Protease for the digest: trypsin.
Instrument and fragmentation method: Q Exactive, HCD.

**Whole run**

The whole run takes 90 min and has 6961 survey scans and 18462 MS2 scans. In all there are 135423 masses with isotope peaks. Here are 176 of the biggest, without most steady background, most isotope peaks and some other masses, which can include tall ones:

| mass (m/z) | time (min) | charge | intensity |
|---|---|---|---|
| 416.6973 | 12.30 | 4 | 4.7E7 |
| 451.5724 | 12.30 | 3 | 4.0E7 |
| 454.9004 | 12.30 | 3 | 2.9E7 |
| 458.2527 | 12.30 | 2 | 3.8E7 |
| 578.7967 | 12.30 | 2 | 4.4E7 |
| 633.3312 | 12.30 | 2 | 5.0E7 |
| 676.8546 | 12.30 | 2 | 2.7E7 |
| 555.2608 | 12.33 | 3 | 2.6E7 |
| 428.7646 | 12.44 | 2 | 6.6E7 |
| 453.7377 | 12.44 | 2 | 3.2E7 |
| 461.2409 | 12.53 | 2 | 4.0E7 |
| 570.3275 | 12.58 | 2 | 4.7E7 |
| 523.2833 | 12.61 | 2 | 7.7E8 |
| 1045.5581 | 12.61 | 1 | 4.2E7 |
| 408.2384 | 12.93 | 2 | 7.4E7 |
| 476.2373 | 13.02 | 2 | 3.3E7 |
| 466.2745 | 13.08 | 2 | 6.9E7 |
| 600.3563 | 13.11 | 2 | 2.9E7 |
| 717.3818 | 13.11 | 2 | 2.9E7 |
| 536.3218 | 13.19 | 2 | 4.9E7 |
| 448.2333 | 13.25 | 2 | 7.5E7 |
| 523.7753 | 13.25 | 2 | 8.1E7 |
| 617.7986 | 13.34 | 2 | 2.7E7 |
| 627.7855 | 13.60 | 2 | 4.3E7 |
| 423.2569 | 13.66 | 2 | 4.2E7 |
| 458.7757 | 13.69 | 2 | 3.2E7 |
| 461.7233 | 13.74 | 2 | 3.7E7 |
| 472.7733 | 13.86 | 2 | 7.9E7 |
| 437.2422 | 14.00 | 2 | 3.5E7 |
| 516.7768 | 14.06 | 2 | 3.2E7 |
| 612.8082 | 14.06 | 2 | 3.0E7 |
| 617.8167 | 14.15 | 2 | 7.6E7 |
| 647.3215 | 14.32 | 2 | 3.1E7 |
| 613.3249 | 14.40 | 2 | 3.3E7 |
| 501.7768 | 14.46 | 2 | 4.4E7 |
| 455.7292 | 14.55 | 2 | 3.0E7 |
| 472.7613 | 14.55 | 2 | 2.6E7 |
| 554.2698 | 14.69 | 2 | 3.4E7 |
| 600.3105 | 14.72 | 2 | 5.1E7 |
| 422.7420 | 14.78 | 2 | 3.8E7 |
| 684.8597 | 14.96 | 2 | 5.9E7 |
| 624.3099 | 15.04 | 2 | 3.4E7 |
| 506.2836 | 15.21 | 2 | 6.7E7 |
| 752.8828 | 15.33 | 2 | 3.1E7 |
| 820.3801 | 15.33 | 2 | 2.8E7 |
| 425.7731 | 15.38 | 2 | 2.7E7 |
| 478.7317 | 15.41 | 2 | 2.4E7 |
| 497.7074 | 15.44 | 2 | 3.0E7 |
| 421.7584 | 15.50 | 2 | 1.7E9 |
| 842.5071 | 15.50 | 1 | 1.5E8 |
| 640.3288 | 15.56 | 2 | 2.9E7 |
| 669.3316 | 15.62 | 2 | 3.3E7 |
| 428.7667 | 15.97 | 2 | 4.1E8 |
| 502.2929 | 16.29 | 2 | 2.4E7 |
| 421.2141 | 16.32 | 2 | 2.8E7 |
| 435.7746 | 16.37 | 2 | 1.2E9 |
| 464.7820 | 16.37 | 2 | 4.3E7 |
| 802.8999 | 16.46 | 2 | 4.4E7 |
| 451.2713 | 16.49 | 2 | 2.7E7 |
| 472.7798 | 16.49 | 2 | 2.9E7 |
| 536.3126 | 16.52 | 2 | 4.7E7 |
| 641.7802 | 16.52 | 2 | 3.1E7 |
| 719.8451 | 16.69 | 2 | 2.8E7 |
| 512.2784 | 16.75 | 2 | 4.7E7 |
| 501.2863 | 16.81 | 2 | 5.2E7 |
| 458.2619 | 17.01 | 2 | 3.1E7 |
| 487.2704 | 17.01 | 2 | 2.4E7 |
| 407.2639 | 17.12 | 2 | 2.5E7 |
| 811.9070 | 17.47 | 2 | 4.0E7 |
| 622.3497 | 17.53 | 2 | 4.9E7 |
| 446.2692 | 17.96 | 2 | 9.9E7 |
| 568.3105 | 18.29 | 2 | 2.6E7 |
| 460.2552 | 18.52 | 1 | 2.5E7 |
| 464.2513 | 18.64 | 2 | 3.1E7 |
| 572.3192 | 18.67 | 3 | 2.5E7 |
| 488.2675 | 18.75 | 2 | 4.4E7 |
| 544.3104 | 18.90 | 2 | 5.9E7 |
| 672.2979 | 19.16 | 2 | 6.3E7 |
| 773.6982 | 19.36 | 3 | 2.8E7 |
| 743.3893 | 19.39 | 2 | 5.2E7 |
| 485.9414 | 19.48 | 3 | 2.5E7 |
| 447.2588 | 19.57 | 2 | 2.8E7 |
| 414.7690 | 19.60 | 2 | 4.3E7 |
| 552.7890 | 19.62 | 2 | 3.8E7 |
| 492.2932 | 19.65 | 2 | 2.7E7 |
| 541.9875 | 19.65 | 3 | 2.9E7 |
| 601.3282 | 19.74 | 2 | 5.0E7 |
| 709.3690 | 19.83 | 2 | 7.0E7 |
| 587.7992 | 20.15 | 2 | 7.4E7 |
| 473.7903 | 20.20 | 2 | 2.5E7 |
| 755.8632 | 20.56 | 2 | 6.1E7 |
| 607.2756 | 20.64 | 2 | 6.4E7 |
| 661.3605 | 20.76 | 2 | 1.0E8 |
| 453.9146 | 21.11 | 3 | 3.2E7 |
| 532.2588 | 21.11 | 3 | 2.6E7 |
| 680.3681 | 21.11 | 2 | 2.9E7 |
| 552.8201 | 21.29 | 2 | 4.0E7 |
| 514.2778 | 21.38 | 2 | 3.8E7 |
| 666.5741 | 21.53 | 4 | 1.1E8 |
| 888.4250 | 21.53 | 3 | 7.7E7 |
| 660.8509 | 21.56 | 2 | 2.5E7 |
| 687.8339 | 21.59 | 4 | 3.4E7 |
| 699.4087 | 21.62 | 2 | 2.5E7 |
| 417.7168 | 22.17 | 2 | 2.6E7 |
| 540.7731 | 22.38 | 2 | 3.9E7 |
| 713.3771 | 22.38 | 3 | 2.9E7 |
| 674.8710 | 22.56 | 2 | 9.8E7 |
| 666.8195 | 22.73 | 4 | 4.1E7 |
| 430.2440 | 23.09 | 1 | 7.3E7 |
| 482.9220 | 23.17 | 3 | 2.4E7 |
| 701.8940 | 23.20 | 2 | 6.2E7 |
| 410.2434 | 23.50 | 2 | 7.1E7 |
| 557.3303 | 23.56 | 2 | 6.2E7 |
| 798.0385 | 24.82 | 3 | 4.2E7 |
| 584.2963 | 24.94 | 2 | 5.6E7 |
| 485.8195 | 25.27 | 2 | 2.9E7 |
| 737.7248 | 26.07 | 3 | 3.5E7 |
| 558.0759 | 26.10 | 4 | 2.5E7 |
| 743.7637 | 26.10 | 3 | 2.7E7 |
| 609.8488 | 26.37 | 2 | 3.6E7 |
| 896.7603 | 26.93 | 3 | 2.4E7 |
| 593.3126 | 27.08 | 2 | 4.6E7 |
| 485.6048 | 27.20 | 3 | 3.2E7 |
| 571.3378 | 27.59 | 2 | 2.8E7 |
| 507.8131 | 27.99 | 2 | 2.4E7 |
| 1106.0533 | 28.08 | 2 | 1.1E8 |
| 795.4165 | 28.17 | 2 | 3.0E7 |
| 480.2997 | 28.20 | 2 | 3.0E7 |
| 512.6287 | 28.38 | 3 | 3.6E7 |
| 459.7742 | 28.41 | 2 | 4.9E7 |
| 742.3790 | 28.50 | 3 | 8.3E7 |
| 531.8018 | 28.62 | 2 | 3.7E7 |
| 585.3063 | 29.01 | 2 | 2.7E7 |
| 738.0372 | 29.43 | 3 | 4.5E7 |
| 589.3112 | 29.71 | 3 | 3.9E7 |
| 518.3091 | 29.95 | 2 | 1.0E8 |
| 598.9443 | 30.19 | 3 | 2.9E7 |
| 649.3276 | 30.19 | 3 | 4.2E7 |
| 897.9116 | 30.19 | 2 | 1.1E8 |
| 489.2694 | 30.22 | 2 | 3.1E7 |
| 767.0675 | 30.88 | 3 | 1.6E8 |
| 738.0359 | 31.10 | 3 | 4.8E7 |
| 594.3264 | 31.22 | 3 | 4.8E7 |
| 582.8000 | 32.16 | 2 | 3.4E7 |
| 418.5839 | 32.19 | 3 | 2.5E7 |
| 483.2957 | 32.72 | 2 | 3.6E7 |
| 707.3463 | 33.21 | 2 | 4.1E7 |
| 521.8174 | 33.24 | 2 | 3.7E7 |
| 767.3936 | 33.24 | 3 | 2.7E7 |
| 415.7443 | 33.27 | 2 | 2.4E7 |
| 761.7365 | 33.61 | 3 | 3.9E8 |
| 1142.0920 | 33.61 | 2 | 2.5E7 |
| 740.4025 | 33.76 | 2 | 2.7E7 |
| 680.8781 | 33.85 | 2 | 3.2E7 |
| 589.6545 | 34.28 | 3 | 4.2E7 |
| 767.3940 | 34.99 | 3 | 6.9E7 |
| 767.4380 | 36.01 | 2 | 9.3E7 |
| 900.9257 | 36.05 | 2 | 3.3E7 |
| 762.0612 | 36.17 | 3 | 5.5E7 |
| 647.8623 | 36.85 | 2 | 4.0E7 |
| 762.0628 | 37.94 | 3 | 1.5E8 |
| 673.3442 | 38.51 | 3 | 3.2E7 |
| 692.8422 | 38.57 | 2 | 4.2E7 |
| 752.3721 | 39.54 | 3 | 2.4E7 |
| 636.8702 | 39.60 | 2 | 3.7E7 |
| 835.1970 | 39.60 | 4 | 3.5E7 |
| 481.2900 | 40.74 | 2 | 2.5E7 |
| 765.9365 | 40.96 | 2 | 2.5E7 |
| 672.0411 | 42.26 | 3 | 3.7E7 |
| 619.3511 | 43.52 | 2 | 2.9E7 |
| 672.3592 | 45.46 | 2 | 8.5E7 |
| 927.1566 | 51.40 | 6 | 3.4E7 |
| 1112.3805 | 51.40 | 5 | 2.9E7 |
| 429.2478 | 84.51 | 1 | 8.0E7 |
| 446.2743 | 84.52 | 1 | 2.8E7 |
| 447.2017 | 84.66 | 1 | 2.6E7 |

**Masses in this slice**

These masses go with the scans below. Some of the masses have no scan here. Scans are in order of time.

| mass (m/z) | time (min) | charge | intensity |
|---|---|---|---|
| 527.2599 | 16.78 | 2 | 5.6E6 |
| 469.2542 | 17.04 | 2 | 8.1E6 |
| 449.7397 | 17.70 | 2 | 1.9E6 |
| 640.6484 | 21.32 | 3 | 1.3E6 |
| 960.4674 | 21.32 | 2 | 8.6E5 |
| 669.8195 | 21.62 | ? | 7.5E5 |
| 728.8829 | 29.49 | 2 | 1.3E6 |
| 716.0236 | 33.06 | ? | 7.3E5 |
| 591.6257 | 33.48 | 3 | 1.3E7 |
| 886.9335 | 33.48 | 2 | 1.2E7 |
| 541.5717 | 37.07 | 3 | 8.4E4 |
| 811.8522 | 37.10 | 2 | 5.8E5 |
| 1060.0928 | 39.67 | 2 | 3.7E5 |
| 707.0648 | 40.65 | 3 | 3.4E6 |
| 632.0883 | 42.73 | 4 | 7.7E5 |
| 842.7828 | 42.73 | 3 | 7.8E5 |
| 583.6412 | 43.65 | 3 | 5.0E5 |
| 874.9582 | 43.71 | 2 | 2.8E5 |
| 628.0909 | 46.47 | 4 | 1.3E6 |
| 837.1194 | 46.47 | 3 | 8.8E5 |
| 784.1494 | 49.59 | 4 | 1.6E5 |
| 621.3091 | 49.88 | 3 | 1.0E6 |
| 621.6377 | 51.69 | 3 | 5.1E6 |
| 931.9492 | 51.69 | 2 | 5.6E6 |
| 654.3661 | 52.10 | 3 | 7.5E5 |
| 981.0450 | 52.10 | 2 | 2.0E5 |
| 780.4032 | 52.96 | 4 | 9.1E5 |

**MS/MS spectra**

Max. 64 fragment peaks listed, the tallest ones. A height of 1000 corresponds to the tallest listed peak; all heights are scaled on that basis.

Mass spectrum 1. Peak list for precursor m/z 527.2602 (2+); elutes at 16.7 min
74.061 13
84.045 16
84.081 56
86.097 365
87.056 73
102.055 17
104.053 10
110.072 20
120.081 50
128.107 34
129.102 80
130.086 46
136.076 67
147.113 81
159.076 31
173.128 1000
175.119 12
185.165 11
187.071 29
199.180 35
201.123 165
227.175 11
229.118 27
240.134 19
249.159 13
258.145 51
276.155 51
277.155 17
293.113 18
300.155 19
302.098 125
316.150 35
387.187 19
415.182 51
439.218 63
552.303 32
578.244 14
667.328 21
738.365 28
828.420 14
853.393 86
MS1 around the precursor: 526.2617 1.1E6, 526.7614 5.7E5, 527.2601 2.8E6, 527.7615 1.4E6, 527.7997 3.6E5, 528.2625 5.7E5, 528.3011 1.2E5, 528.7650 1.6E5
Sequence: SLDADLYEK (99%)
Peak assignments:
E-H2O immonium 84.05
K-NH3 immonium 84.08
L/I immonium 86.10
E immonium 102.06
y1-H2O 129.10
y1-NH3 130.09
Y immonium 136.08
y1 147.11
internal DA-CO 159.08
a2 173.13
internal DA 187.07
b2 201.12
internal LD 229.12
internal LY-CO 249.16
y2-H2O 258.15
y2 276.16
internal LY 277.16
internal YE 293.11
internal LDA 300.16
internal DAD 302.10
b3 316.15
b4 387.19
internal LDAD 415.18
y3 439.22
y4 552.30
y5 667.33
y6 738.37
y7 853.39

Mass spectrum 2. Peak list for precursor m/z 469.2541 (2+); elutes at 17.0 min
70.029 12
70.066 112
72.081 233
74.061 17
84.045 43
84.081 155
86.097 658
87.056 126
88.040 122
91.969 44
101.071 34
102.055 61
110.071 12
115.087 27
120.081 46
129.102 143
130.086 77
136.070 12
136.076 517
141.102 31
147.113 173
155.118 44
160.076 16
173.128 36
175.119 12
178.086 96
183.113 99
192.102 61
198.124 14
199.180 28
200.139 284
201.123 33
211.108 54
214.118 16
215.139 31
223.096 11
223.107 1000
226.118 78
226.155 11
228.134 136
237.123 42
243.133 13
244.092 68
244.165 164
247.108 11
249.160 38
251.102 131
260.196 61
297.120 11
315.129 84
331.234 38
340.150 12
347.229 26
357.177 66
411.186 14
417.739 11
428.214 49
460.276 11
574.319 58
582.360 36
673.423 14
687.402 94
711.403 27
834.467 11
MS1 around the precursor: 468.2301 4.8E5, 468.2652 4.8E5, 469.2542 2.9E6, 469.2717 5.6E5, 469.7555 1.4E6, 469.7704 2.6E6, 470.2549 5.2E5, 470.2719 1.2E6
Sequence: SYLNEALK (99%)
Peak assignments:
E-H2O immonium 84.05
K-NH3 immonium 84.08
L/I immonium 86.10
N immonium 87.06
E immonium 102.06
y1-H2O 129.10
y1-NH3 130.09
Y immonium 136.08
y1 147.11
internal LN-CO 200.14
a2 223.11
internal LN 228.13
internal NE 244.09
b2 251.10
y2 260.20
internal NEA-H2O 297.12
internal NEA 315.13
y3 331.23
internal LNE 357.18
internal LNEA 428.21
y4 460.28
y5 574.32
y6 687.40

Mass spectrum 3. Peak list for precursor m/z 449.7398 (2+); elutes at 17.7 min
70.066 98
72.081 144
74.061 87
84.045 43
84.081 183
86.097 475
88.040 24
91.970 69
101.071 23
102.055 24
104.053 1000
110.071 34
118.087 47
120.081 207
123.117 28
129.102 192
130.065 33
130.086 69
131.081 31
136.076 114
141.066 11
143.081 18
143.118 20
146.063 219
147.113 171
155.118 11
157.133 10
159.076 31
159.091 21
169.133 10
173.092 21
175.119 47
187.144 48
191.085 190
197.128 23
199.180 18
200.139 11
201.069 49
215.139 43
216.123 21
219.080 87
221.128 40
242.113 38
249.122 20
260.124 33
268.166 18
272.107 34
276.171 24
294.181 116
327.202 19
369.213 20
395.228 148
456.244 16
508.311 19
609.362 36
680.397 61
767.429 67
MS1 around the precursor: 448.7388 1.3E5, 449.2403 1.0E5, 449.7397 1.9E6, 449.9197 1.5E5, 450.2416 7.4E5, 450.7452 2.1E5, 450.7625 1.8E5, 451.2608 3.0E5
Sequence: MSATITFK (98%)
Peak assignments:
T immonium 74.06
K-NH3 immonium 84.08
L/I immonium 86.10
M immonium 104.05
F immonium 120.08
y1-H2O 129.10
y1-NH3 130.09
internal SA-CO 131.08
internal SA-H2O 141.07
y1 147.11
internal SA 159.08
internal AT 173.09
internal TI-CO 187.14
a2 191.09
internal TI-H2O 197.13
b2-H2O 201.07
internal TI 215.14
b2 219.08
internal TF-CO 221.13
internal SAT-H2O 242.11
internal TF 249.12
internal SAT 260.12
b3-H2O 272.11
y2-H2O 276.17
y2 294.18
y3 395.23
y4 508.31
y5 609.36
y6 680.40
y7 767.43

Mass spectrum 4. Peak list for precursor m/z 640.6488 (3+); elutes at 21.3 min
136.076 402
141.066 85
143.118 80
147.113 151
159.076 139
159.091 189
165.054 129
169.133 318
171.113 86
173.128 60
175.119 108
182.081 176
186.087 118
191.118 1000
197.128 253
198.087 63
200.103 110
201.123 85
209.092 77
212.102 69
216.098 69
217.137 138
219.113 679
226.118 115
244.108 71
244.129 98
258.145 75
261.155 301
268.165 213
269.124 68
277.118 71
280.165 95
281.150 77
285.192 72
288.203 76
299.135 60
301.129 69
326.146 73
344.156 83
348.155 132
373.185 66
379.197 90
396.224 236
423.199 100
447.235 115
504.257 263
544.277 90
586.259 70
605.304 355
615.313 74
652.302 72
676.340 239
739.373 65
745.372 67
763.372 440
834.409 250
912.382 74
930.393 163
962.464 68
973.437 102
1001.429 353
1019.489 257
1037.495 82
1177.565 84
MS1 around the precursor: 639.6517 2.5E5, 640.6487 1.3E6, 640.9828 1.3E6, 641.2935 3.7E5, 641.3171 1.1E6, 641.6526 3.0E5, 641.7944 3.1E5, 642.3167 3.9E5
Sequence: AFEPVAQSAGGAASATGWNK (99%)
Peak assignments:
internal SA-H2O 141.07
internal VA-CO 143.12
y1 147.11
internal SA 159.08
W immonium 159.09
internal PV-CO 169.13
internal VA 171.11
internal AGG 186.09
a2 191.12
internal PV 197.13
internal QS-H2O 198.09
internal AQ 200.10
internal QS 216.10
b2 219.11
internal GW 244.11
y2-NH3 244.13
y2 261.16
internal PVA 268.17
internal FE 277.12
internal WN 301.13
internal QSAG 344.16
b3 348.16
y7-H2O 2+ 373.19
internal PVAQ 396.22
y3 447.24
y4 504.26
b5 544.28
y5 605.30
b6 615.31
y6 676.34
y7 763.37
y8 834.41
y10 962.46
y11 1019.49
y13 1177.57

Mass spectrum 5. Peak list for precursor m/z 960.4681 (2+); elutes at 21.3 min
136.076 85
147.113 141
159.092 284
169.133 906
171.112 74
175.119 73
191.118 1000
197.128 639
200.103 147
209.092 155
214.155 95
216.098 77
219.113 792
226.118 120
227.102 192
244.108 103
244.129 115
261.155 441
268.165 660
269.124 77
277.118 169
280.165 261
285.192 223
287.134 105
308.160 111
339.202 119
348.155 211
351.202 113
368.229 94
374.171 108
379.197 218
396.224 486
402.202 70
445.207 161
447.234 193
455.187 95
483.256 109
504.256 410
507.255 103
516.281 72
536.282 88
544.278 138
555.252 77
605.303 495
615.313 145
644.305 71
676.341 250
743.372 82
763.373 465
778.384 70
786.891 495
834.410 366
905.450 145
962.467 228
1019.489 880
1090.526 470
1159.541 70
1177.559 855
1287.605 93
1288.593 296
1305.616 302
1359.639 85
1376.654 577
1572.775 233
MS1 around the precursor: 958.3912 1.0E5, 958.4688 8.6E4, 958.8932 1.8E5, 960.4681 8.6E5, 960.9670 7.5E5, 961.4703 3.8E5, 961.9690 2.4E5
The same neutral mass as scan 4, at another charge and at about the same time. Shared peaks include that scan's y4, y5, y6, y7, y8, y10, y11 and y13.
Sequence: AFEPVAQSAGGAASATGWNK (99%)
Peak assignments:
y1 147.11
W immonium 159.09
internal PV-CO 169.13
internal VA 171.11
a2 191.12
internal PV 197.13
internal AQ 200.10
internal EP-H2O 209.09
internal QS 216.10
b2 219.11
internal EP 227.10
internal GW 244.11
y2-NH3 244.13
y2 261.16
internal PVA 268.17
internal AQS-H2O 269.12
internal FE 277.12
internal AQS 287.13
b3 348.16
internal FEP 374.17
internal PVAQ 396.22
b4 445.21
y3 447.23
internal PVAQS 483.26
y4 504.26
a5 516.28
b5 544.28
y5 605.30
b6 615.31
y14-H2O 2+ 644.31
y6 676.34
b7 743.37
y7 763.37
y17-NH3 2+ 778.38
y17 2+ 786.89
y8 834.41
y9 905.45
y10 962.47
y11 1019.49
y12 1090.53
y13-H2O 1159.54
y13 1177.56
y14-H2O 1287.61
y14-NH3 1288.59
y14 1305.62
y15-NH3 1359.64
y15 1376.65
y17 1572.78

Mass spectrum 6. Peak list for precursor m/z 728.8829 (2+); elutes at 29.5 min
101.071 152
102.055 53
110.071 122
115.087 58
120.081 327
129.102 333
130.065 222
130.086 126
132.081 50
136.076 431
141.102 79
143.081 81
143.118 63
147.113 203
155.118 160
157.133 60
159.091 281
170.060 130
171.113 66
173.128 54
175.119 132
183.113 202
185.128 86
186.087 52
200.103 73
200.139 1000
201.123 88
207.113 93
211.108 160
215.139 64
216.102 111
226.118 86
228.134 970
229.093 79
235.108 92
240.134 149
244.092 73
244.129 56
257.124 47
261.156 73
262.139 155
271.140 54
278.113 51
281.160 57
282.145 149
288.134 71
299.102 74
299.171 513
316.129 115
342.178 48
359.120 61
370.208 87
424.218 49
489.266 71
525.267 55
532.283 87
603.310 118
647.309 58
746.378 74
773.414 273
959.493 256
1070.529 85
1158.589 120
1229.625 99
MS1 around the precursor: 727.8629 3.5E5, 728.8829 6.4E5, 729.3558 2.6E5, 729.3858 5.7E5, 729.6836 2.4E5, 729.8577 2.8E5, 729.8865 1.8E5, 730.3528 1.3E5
Sequence: NLAAQWGLNNIDK (99%)
Peak assignments:
Q immonium 101.07
internal AA-CO 115.09
y1-H2O 129.10
y1-NH3 130.09
internal AA 143.08
internal GL-CO 143.12
y1 147.11
internal LA-CO 157.13
W immonium 159.09
internal GL 171.11
internal LA 185.13
internal AQ 200.10
a2 200.14
b2-NH3 211.11
b2 228.13
internal NN 229.09
y2-H2O 244.13
y2 262.14
internal AAQ 271.14
b3-H2O 281.16
b3-NH3 282.15
b3 299.17
internal LNN 342.18
b4 370.21
y4 489.27
y5 603.31
y7 773.41
y8 959.49
y9-NH3 1070.53
y10 1158.59
y11 1229.63

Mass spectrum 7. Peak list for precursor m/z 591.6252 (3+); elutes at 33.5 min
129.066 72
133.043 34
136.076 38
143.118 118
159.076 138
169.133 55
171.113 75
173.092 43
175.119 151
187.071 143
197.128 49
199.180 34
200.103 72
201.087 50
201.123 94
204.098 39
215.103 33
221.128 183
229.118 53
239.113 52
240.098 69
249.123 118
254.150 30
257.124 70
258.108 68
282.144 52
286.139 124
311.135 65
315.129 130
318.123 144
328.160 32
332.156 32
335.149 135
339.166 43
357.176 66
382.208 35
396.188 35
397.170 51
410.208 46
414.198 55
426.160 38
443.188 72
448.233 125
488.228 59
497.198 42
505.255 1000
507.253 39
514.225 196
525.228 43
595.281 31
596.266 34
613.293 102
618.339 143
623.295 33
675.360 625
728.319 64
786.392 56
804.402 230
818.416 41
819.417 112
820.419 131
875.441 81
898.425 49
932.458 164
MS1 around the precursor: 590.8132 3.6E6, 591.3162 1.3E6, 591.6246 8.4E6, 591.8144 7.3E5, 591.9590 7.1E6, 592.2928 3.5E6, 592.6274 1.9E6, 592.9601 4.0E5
Sequence: DAQQAVDLGAEGIGLC[Carbamidomethyl]R (99%)
Peak assignments:
internal GA 129.07
C(cam) immonium 133.04
internal AV-CO 143.12
a2 159.08
internal AV 171.11
internal AE-CO 173.09
y1 175.12
b2 187.07
internal AQ 200.10
internal AE 201.09
internal DL-CO 201.12
internal VD 215.10
internal DL 229.12
internal GAE-H2O 240.10
internal QQ 257.12
internal GAE 258.11
internal AVD 286.14
b3 315.13
y2-NH3 318.12
internal AQQ 328.16
y2 335.15
internal DLGA 357.18
internal QAVD 414.20
b4-NH3 426.16
b4 443.19
y3 448.23
y4-NH3 488.23
b5-NH3 497.20
y4 505.26
b5 514.23
b6-H2O 595.28
b6-NH3 596.27
b6 613.29
y5 618.34
y6 675.36
b7 728.32
y7-H2O 786.39
y7 804.40
y16-H2O 2+ 820.42
y8 875.44
b9 898.43
y9 932.46

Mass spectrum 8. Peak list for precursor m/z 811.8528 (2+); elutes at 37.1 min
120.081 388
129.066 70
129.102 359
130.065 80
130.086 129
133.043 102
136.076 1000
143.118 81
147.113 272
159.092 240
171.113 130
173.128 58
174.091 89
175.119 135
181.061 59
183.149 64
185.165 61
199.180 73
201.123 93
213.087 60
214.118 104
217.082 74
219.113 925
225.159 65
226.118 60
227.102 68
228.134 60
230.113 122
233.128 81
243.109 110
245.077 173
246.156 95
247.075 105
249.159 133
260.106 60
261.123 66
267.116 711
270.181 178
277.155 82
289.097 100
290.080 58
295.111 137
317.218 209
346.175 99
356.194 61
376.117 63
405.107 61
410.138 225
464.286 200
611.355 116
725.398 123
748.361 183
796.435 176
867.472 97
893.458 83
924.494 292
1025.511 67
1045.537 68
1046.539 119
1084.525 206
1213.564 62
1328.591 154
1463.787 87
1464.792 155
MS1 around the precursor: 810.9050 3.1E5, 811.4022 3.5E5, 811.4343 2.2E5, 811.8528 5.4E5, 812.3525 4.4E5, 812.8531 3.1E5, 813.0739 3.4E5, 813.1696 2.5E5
Sequence: YMDEC[Carbamidomethyl]GAANFFGIK (99%)
Peak assignments:
F immonium 120.08
internal GA 129.07
y1-H2O 129.10
y1-NH3 130.09
C(cam) immonium 133.04
Y immonium 136.08
internal GI-CO 143.12
y1 147.11
internal GI 171.11
internal DE-CO 217.08
internal DE 245.08
internal MD 247.08
a2 267.12
internal C[Carbamidomethyl]GA 289.10
internal EC[Carbamidomethyl] 290.08
b2 295.11
y3 317.22
internal MDE 376.12
internal DEC[Carbamidomethyl] 405.11
b3 410.14
y4 464.29
y5 611.36
y6 725.40
y7 796.44
y8 867.47
y9 924.49
y10 1084.53
y11 1213.56
y12 1328.59

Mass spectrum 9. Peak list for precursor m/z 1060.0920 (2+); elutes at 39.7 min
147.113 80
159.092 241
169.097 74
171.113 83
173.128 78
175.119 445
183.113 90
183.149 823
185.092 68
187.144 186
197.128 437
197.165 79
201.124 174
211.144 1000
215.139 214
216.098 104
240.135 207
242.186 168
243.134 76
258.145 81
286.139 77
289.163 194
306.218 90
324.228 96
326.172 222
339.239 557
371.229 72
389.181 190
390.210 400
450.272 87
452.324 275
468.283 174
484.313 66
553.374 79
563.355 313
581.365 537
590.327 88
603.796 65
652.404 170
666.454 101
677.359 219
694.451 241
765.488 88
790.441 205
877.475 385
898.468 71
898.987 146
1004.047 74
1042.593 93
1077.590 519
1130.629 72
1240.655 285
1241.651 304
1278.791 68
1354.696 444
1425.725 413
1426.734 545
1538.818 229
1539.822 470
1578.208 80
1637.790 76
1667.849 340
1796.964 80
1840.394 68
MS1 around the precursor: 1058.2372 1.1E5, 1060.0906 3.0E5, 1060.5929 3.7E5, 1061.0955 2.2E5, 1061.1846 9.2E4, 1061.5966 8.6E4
Sequence: IPLKELANYSISLSSLTGGR (50%); IPLKELANYSISLSSITGGR (50%)
The I/L forms fit the peaks equally well.
Peak assignments (best match):
internal SI-CO 173.13
y1 175.12
internal SI-H2O 183.11
a2 183.15
internal LT-CO 187.14
internal LT-H2O 197.13
internal SI 201.12
b2 211.14
internal LT 215.14
internal TGG 216.10
internal KE-H2O 240.14
internal LK 242.19
internal EL 243.13
internal KE 258.15
y3 289.16
b3-H2O 306.22
b3 324.23
internal PLK 339.24
internal LKE 371.23
y4 390.21
b4 452.32
internal PLKE 468.28
internal LKEL 484.31
a5 553.37
b5-H2O 563.36
b5 581.37
y6 590.33
internal PLKELA 652.40
a6 666.45
y7 677.36
b6 694.45
b7 765.49
y8 790.44
y9 877.48
b9 1042.59
y11 1077.59
y12 1240.66
y12 M+1 1241.65
y13 1354.70
y14 1425.73
y14 M+1 1426.73
y15 1538.82
y16 1667.85

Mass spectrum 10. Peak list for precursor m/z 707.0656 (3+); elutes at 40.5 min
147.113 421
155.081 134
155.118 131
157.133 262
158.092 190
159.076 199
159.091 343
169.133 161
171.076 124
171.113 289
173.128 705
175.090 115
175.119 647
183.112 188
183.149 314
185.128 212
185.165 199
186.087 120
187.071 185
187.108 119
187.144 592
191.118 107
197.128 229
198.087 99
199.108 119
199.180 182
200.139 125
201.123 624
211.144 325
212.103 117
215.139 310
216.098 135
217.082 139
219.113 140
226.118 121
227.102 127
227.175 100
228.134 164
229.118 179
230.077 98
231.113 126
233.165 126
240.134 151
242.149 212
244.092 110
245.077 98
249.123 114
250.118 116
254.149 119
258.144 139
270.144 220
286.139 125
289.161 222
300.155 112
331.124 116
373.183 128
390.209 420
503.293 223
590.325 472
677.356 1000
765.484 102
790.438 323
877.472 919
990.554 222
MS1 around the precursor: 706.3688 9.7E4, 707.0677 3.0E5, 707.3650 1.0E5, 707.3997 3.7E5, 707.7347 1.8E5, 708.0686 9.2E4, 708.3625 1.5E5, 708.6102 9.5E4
Sequence: IPLKELANYSISLSSLTGGR (50%); IPLKELANYSISLSSITGGR (50%)
The I/L forms fit the peaks equally well.
Peak assignments (best match):
y1-NH3 158.09
y1 175.12
a2 183.15
internal TGG-H2O 198.09
b2 211.14
internal TGG 216.10
y3 289.16
y4-NH3 373.18
y4 390.21
y5 503.29
y6 590.33
y7 677.36
b7 765.48
y8 790.44
y9 877.47
y10 990.55

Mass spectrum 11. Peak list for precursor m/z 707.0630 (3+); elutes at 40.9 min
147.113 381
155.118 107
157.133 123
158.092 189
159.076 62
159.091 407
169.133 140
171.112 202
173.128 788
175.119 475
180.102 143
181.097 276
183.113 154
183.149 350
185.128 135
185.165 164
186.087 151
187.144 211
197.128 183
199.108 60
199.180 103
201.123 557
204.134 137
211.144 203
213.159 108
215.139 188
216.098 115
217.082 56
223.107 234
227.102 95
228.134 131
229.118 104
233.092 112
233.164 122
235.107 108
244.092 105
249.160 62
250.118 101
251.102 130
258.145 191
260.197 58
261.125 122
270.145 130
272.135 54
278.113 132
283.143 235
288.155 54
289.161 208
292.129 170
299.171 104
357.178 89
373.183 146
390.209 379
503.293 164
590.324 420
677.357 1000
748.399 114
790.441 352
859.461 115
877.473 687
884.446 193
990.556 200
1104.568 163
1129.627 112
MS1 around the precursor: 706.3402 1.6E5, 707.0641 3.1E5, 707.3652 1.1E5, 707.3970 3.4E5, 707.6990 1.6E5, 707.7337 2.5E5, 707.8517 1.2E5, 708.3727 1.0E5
Sequence: IPLKELANYSISLSSLTGGR (50%); IPLKELANYSISLSSITGGR (50%)
The I/L forms fit the peaks equally well.
Peak assignments (best match):
y1-NH3 158.09
y1 175.12
a2 183.15
b2 211.14
internal TGG 216.10
internal SIS-H2O 270.15
y3-NH3 272.14
internal SIS 288.16
y3 289.16
internal LAN 299.17
y4-NH3 373.18
y4 390.21
y5 503.29
y6 590.32
y7 677.36
y8 790.44
y9-H2O 859.46
y9 877.47
y10 990.56
b10 1129.63

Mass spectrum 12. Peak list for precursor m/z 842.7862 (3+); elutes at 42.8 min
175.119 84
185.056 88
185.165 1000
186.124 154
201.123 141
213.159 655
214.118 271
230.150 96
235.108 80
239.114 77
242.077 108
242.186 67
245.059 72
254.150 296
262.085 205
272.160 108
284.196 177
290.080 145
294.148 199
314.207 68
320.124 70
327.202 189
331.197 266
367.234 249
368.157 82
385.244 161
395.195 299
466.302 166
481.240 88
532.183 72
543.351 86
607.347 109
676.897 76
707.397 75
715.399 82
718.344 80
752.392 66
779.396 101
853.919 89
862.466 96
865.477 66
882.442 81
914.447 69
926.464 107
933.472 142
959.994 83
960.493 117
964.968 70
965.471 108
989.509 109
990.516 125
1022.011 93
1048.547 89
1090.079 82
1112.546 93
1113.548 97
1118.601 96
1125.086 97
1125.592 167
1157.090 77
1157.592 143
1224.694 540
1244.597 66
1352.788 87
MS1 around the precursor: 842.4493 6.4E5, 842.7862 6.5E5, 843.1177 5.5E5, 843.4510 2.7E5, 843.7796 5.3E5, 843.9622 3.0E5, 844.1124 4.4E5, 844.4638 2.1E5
Sequence: LVATVITHELAHQWFGDLVTM[Oxidation]K via the M+1 peak (99%)
Peak assignments:
a2 185.17
b2 213.16
y2-CH4SO 230.15
internal VAT-H2O 254.15
internal VAT 272.16
b3 284.20
y2 294.15
internal TVI 314.21
internal FGD 320.12
y3-CH4SO 331.20
b4-H2O 367.23
internal THE 368.16
b4 385.24
y3 395.20
b5-H2O 466.30
internal ITHE 481.24
y5-CH4SO 543.35
y5 607.35
b13 2+ 707.40
y7-CH4SO 715.40
y7 779.40
y8-CH4SO 862.47
y15-CH4SO 2+ 882.44
y15 2+ 914.45
y8 926.46
b17 2+ 959.99
b17 2+ M+1 960.49
y16 2+ 964.97
y16 2+ M+1 965.47
y9-CH4SO 1048.55
y9 1112.55
y9 M+1 1113.55
y20-CH4SO 2+ 1125.09
y20-CH4SO 2+ M+1 1125.59
y20 2+ 1157.09
y20 2+ M+1 1157.59

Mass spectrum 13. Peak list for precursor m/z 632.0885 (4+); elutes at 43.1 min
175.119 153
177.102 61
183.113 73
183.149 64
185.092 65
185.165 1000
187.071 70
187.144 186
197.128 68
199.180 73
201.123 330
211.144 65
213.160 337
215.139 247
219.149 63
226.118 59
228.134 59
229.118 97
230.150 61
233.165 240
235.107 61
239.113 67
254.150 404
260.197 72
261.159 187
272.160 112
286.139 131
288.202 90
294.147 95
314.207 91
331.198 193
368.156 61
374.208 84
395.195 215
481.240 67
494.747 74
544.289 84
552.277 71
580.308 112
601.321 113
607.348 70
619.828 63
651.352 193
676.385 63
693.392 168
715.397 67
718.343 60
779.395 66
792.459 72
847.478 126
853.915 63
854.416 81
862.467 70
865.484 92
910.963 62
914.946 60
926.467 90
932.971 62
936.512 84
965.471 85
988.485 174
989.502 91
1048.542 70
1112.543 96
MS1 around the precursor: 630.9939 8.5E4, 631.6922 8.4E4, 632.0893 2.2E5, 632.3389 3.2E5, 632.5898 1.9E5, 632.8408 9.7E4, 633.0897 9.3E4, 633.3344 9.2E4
Sequence: LVATVITHELAHQWFGDLVTM[Oxidation]K (90%)
Peak assignments:
a2 185.17
b2 213.16
y2-CH4SO 230.15
internal VAT-H2O 254.15
internal VAT 272.16
internal GDL 286.14
y2 294.15
internal TVI 314.21
y3-CH4SO 331.20
internal THE 368.16
y3 395.20
internal ITHE 481.24
y5 607.35
y7-CH4SO 715.40
y7 779.40
y8-CH4SO 862.47
y8 926.47
y9-CH4SO 1048.54
y9 1112.54

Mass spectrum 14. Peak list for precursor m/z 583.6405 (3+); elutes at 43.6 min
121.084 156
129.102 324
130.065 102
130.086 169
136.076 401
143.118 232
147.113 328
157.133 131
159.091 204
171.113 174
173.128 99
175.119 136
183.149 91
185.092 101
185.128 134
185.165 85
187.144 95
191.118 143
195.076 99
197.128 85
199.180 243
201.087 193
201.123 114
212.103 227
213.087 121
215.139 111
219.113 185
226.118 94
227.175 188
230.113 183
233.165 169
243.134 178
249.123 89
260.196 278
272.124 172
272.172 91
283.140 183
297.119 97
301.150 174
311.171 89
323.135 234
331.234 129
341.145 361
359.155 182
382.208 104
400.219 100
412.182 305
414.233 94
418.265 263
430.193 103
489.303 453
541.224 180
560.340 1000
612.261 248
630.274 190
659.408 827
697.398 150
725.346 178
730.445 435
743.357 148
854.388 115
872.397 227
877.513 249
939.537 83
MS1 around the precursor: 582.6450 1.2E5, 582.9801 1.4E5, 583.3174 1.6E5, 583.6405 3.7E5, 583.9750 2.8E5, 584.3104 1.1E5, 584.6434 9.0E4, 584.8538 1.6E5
Sequence: ETQAEALEFAVAASALK (99%)
Peak assignments:
y1-H2O 129.10
y1-NH3 130.09
internal AV-CO 143.12
y1 147.11
internal AL-CO 157.13
internal AV 171.11
internal AL 185.13
internal FA-CO 191.12
internal AE 201.09
y4-NH3 2+ 201.12
internal TQ-H2O 212.10
b2-H2O 213.09
internal LE-CO 215.14
internal FA 219.11
internal TQ 230.11
internal LE 243.13
y2 260.20
internal AEA 272.12
internal TQA-H2O 283.14
internal TQA 301.15
y3 331.23
b3-H2O 341.15
b3 359.16
b4-H2O 412.18
y4 418.27
b4 430.19
y5 489.30
b5-H2O 541.22
y6 560.34
b6-H2O 612.26
b6 630.27
y7 659.41
b7-H2O 725.35
y8 730.45
b7 743.36
b8-H2O 854.39
b8 872.40
y9 877.51

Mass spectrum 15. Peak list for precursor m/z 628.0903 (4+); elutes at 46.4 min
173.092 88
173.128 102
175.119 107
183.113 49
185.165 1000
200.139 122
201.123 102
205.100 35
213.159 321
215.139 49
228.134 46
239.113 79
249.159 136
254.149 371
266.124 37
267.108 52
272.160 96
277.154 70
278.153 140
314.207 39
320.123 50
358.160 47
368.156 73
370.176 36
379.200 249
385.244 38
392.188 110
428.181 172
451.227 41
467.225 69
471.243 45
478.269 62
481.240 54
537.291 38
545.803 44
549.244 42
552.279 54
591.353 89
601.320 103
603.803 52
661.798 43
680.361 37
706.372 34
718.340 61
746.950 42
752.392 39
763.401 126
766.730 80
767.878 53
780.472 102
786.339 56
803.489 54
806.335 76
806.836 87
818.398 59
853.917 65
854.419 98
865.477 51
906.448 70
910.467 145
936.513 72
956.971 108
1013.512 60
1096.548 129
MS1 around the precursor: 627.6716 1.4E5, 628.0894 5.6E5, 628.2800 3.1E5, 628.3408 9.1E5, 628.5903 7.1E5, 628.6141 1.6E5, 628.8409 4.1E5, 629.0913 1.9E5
Compared with scan 13, the neutral mass is about 15.99 Da lighter. The peaks in common include that scan's b2. Shifted by that mass: that scan's y2 to 278.15, y3 to 379.20, y5 to 591.35, y7 to 763.40, y8 to 910.47.
Sequence: LVATVITHELAHQWFGDLVTMK (99%)
Peak assignments:
internal AT 173.09
internal TV-CO 173.13
internal TV-H2O 183.11
a2 185.17
internal TV 201.12
b2 213.16
internal IT 215.14
internal TH 239.11
internal VAT-H2O 254.15
internal HQ 266.12
internal HE 267.11
internal VAT 272.16
y2 278.15
internal TVI 314.21
internal FGD 320.12
internal THE 368.16
y3 379.20
b4 385.24
internal HELA 451.23
y4 478.27
internal ITHE 481.24
y5 591.35
y10-H2O 2+ 603.80
y6 706.37
y7 763.40
y15 2+ 906.45
y8 910.47
y16 2+ 956.97
y17 2+ 1013.51
y9 1096.55

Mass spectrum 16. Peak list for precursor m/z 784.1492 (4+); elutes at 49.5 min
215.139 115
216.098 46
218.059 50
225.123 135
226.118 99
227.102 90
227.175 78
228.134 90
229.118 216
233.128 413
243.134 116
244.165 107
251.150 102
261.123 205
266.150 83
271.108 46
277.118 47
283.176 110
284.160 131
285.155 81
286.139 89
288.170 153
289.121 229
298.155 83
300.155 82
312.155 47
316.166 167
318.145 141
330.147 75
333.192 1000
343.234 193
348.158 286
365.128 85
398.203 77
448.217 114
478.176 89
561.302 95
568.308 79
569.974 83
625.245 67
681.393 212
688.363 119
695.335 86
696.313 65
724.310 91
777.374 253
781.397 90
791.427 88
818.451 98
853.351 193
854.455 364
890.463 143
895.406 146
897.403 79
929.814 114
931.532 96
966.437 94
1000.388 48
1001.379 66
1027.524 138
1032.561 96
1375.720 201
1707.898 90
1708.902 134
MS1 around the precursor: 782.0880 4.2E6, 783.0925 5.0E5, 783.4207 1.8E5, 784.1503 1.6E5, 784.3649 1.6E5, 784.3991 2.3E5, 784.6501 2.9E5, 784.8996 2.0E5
Sequence: SIM[Oxidation]PYGC[Carbamidomethyl]FVEILPGKDGLLHISEIDWK (90%)
Peak assignments:
y3-NH3 2+ 216.10
internal PGK 283.18
b3-CH4SO 284.16
internal DGL 286.14
y2-NH3 316.17
internal PYG 318.15
b3-H2O 330.15
y2 333.19
b3 348.16
internal GC[Carbamidomethyl]F 365.13
internal PGKD 398.20
y3 448.22
internal PYGC[Carbamidomethyl] 478.18
y4 561.30
internal PGKDGL 568.31
y15 3+ 569.97
internal PYGC[Carbamidomethyl]F 625.25
internal PYGC[Carbamidomethyl]FV 724.31
y6 777.37
y15 2+ 854.46
y7 890.46
y8 1027.52
y15 1707.90
y15 M+1 1708.90

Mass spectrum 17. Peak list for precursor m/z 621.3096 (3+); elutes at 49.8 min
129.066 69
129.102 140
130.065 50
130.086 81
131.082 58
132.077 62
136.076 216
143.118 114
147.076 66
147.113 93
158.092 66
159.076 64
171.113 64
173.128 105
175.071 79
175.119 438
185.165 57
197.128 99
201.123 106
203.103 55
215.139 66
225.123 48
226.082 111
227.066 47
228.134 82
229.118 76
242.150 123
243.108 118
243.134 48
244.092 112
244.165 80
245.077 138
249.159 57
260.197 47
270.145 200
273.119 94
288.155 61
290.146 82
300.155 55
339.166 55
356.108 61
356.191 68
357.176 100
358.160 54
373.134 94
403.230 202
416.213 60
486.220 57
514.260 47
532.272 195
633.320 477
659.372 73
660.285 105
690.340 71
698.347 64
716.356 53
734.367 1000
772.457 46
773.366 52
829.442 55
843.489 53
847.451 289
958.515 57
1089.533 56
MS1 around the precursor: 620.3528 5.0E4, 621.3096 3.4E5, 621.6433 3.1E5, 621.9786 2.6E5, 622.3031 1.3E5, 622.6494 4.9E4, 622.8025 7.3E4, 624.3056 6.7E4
Sequence: SSIQDEINQLTTEIDR (99%)
Peak assignments:
a2 147.08
y1-NH3 158.09
internal SI-CO 173.13
b2 175.07
y1 175.12
internal LT-H2O 197.13
internal SI 201.12
internal TT 203.10
internal LT 215.14
internal EI-H2O 225.12
internal DE-H2O 227.07
internal IN 228.13
internal ID 229.12
internal IQ 242.15
internal NQ 243.11
internal EI 243.13
internal QD 244.09
internal DE 245.08
b3-H2O 270.15
y2-NH3 273.12
b3 288.16
y2 290.15
internal INQ 356.19
internal IQD 357.18
internal DEI 358.16
internal QDE 373.13
y3 403.23
b4 416.21
internal IQDE 486.22
y4-H2O 514.26
y4 532.27
y5 633.32
b6 660.29
y6-H2O 716.36
y6 734.37
b7 773.37
y7-H2O 829.44
y7 847.45

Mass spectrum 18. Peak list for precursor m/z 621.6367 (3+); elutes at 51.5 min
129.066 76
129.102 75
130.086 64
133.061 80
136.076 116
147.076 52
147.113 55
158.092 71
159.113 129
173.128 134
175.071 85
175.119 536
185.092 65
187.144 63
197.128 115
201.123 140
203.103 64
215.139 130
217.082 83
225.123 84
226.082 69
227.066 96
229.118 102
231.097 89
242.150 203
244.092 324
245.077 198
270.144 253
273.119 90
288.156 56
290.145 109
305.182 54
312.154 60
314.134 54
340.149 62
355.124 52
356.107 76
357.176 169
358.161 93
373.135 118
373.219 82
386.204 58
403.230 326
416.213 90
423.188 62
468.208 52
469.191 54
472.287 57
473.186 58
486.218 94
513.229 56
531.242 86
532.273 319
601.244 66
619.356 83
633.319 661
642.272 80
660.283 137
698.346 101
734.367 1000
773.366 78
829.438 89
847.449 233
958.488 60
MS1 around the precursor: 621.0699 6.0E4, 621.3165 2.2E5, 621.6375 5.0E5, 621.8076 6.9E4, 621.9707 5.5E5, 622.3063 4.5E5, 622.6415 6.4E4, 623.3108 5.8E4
Relative to scan 17, the neutral mass is about 0.98 Da heavier. The peaks in common include scan 17's b7, y1, y2, y3, y4, y5, y6 and y7.
Sequence: SSIQDEIN[Deamidated]QLTTEIDR (80%); SSIQDEINQ[Deamidated]LTTEIDR (10%); SSIQDEINQLTTEIDR via the M+1 peak (5%)
Peak assignments (best match):
a2 147.08
y1-NH3 158.09
internal SI-CO 173.13
b2 175.07
y1 175.12
internal TT-H2O 185.09
internal LT-CO 187.14
internal LT-H2O 197.13
internal SI 201.12
internal TT 203.10
internal LT 215.14
internal DE-CO 217.08
internal DE-H2O 227.07
internal IN[Deamidated] 229.12
internal TE 231.10
internal IQ 242.15
internal QD 244.09
internal DE 245.08
b3-H2O 270.14
y2-NH3 273.12
b3 288.16
y2 290.15
internal DEI-H2O 340.15
internal QDE-H2O 355.12
internal IQD 357.18
internal DEI 358.16
internal QDE 373.14
y3-NH3 386.20
y3 403.23
b4 416.21
internal DEIN[Deamidated] 473.19
internal IQDE 486.22
b5-H2O 513.23
b5 531.24
y4 532.27
y5 633.32
b6-H2O 642.27
b6 660.28
y6 734.37
b7 773.37
y7-H2O 829.44
y7 847.45
y8-NH3 958.49

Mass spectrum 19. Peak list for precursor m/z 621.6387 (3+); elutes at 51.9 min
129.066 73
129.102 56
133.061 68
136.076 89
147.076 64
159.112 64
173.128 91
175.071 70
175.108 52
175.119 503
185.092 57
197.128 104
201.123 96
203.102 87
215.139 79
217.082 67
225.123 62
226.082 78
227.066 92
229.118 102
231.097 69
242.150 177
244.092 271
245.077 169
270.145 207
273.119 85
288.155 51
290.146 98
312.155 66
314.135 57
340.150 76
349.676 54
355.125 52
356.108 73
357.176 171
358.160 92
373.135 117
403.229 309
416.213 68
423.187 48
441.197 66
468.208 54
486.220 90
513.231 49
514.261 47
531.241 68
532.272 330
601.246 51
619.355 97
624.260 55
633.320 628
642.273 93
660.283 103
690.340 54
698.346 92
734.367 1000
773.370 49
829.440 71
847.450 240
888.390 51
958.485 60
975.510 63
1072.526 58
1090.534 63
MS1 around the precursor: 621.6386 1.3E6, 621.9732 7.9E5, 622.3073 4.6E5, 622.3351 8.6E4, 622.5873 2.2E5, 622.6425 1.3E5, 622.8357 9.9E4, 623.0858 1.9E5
Against scan 17, this peptide measures about 0.99 Da heavier. Recurring here: scan 17's b7, y1, y2, y3, y4, y5, y6 and y7.
Sequence: SSIQDEIN[Deamidated]QLTTEIDR (98%)
Peak assignments:
a2 147.08
internal SI-CO 173.13
b2 175.07
internal TT-CO 175.11
y1 175.12
internal TT-H2O 185.09
internal LT-H2O 197.13
internal SI 201.12
internal TT 203.10
internal LT 215.14
internal DE-CO 217.08
internal DE-H2O 227.07
internal IN[Deamidated] 229.12
internal TE 231.10
internal IQ 242.15
internal QD 244.09
internal DE 245.08
b3-H2O 270.15
y2-NH3 273.12
b3 288.16
y2 290.15
internal DEI-H2O 340.15
internal QDE-H2O 355.13
internal IQD 357.18
internal DEI 358.16
internal QDE 373.14
y3 403.23
b4 416.21
internal IQDE 486.22
b5-H2O 513.23
y4-H2O 514.26
b5 531.24
y4 532.27
y5 633.32
b6-H2O 642.27
b6 660.28
y6 734.37
b7 773.37
y7-H2O 829.44
y7 847.45
b8 888.39
y8-NH3 958.49
y8 975.51
y9-H2O 1072.53
y9 1090.53

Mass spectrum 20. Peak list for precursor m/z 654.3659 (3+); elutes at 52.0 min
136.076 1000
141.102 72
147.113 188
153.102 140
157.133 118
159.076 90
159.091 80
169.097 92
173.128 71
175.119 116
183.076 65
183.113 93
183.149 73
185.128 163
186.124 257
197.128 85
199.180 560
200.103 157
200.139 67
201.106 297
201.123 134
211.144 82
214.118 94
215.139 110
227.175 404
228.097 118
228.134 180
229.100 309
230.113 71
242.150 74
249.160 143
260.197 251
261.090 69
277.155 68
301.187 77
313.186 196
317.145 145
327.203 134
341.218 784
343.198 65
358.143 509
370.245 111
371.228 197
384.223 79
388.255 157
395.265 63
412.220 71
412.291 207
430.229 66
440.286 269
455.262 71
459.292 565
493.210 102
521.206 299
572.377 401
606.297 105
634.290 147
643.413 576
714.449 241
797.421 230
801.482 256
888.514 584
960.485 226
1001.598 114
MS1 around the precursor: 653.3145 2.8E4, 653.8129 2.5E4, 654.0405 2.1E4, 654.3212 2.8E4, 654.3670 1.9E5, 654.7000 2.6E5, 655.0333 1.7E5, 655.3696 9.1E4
Sequence: LLNVPMEYLSSAAIAQLK (99%)
Peak assignments:
Y immonium 136.08
y1 147.11
internal AI-CO 157.13
internal SA 159.08
internal LS-CO 173.13
internal LS-H2O 183.11
internal AI 185.13
internal NV-CO 186.12
internal VP 197.13
a2 199.18
internal AQ 200.10
internal LN-CO 200.14
internal PM-CO 201.11
internal LS 201.12
internal NV 214.12
b2 227.18
internal LN 228.13
internal PM 229.10
internal SAA 230.11
internal QL 242.15
internal YL-CO 249.16
y2 260.20
internal ME 261.09
internal YL 277.16
internal IAQ 313.19
internal SSAA 317.15
internal LNV 327.20
b3 341.22
internal SAAI 343.20
internal PME 358.14
y3-H2O 370.25
y3-NH3 371.23
internal AIAQ 384.22
y3 388.26
a4 412.29
b4 440.29
y4 459.29
internal PMEY 521.21
y5 572.38
internal PMEYL 634.29
y6 643.41
y7 714.45
b7 797.42
y8 801.48
y9 888.51
b8 960.49
y10 1001.60

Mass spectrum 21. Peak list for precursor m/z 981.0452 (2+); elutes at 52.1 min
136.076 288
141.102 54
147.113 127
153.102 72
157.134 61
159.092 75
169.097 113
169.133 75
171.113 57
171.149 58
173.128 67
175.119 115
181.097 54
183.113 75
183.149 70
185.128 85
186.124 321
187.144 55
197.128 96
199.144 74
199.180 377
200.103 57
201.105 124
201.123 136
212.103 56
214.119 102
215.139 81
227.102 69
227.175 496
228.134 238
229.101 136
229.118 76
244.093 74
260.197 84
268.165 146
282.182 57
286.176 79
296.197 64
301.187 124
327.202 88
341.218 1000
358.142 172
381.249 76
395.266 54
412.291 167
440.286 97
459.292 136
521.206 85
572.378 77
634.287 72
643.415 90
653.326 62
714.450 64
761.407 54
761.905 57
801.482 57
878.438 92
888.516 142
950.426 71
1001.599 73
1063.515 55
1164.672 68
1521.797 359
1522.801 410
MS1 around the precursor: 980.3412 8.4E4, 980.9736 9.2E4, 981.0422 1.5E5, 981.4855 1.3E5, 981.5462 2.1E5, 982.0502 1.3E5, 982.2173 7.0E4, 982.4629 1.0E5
The same neutral mass as scan 20, at another charge and at about the same time. Shared peaks include that scan's y2, y4, y5, y6, y7, y8, y9 and y10.
Sequence: LLNVPMEYLSSAAIAQLK (99%)
Peak assignments:
Y immonium 136.08
y1 147.11
internal AI-CO 157.13
internal VP-CO 169.13
internal LS-CO 173.13
internal LS-H2O 183.11
internal AI 185.13
internal NV-CO 186.12
internal VP 197.13
a2 199.18
internal AQ 200.10
internal PM-CO 201.11
internal LS 201.12
internal NV 214.12
b2 227.18
internal LN 228.13
internal PM 229.10
y2 260.20
internal LNV 327.20
b3 341.22
internal PME 358.14
a4 412.29
b4 440.29
y4 459.29
internal PMEY 521.21
y5 572.38
internal PMEYL 634.29
y6 643.42
y7 714.45
y14 2+ 761.41
y14 2+ M+1 761.91
y8 801.48
y9 888.52
y10 1001.60
y11 1164.67
y14 1521.80
y14 M+1 1522.80

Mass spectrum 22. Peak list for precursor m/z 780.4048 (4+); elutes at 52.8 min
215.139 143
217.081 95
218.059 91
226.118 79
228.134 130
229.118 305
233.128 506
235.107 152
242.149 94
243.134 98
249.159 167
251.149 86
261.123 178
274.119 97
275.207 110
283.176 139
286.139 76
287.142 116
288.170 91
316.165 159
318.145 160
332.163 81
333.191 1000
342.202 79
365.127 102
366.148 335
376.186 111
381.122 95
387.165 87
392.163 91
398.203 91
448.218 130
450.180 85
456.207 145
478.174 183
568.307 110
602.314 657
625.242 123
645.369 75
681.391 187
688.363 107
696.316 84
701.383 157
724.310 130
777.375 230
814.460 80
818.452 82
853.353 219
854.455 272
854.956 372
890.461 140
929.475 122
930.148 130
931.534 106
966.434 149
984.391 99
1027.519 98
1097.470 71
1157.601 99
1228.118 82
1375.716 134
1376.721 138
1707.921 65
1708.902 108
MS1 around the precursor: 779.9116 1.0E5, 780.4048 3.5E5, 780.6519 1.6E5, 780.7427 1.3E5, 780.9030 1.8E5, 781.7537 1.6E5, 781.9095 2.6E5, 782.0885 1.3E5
Sequence: SIMPYGC[Carbamidomethyl]FVEILPGKDGLLHISEIDWK via the M+1 peak (90%)
Peak assignments:
internal PGK 283.18
internal DGL 286.14
y2-NH3 316.17
internal PYG 318.15
b3 332.16
y2 333.19
internal VEI 342.20
internal GC[Carbamidomethyl]F 365.13
internal FVE 376.19
internal YGC[Carbamidomethyl] 381.12
internal MPY 392.16
internal PGKD 398.20
y3 448.22
internal PYGC[Carbamidomethyl] 478.17
internal PGKDGL 568.31
internal PYGC[Carbamidomethyl]F 625.24
internal PYGC[Carbamidomethyl]FV 724.31
y6 777.38
y15 2+ 854.46
y15 2+ M+1 854.96
y7 890.46
y24 3+ 929.48
y8 1027.52

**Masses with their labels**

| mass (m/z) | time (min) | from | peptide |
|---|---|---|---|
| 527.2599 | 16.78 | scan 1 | SLDADLYEK |
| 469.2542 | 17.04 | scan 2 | SYLNEALK |
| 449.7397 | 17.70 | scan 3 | MSATITFK |
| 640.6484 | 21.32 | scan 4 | AFEPVAQSAGGAASATGWNK |
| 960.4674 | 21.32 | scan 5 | AFEPVAQSAGGAASATGWNK |
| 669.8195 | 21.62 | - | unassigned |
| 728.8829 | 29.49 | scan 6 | NLAAQWGLNNIDK |
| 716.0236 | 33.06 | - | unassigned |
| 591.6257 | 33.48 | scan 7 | DAQQAVDLGAEGIGLC[Carbamidomethyl]R |
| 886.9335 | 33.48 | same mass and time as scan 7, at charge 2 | DAQQAVDLGAEGIGLC[Carbamidomethyl]R |
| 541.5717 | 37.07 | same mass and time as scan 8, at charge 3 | YMDEC[Carbamidomethyl]GAANFFGIK |
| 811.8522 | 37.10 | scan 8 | YMDEC[Carbamidomethyl]GAANFFGIK |
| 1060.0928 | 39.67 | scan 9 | IPLKELANYSISLSSLTGGR (I or L uncertain) |
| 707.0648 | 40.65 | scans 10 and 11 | IPLKELANYSISLSSLTGGR (I or L uncertain) |
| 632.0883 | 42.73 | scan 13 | LVATVITHELAHQWFGDLVTM[Oxidation]K |
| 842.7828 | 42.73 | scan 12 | LVATVITHELAHQWFGDLVTM[Oxidation]K via the M+1 peak |
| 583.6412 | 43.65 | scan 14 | ETQAEALEFAVAASALK |
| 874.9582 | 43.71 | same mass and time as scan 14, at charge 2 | ETQAEALEFAVAASALK |
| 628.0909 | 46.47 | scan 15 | LVATVITHELAHQWFGDLVTMK |
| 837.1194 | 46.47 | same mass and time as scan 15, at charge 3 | LVATVITHELAHQWFGDLVTMK |
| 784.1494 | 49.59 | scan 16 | SIM[Oxidation]PYGC[Carbamidomethyl]FVEILPGKDGLLHISEIDWK |
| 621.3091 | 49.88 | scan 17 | SSIQDEINQLTTEIDR |
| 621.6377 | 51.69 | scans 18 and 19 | SSIQDEIN[Deamidated]QLTTEIDR |
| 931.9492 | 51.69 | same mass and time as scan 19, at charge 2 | SSIQDEIN[Deamidated]QLTTEIDR |
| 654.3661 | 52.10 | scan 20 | LLNVPMEYLSSAAIAQLK |
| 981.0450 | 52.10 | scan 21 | LLNVPMEYLSSAAIAQLK |
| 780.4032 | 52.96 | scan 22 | SIMPYGC[Carbamidomethyl]FVEILPGKDGLLHISEIDWK via the M+1 peak |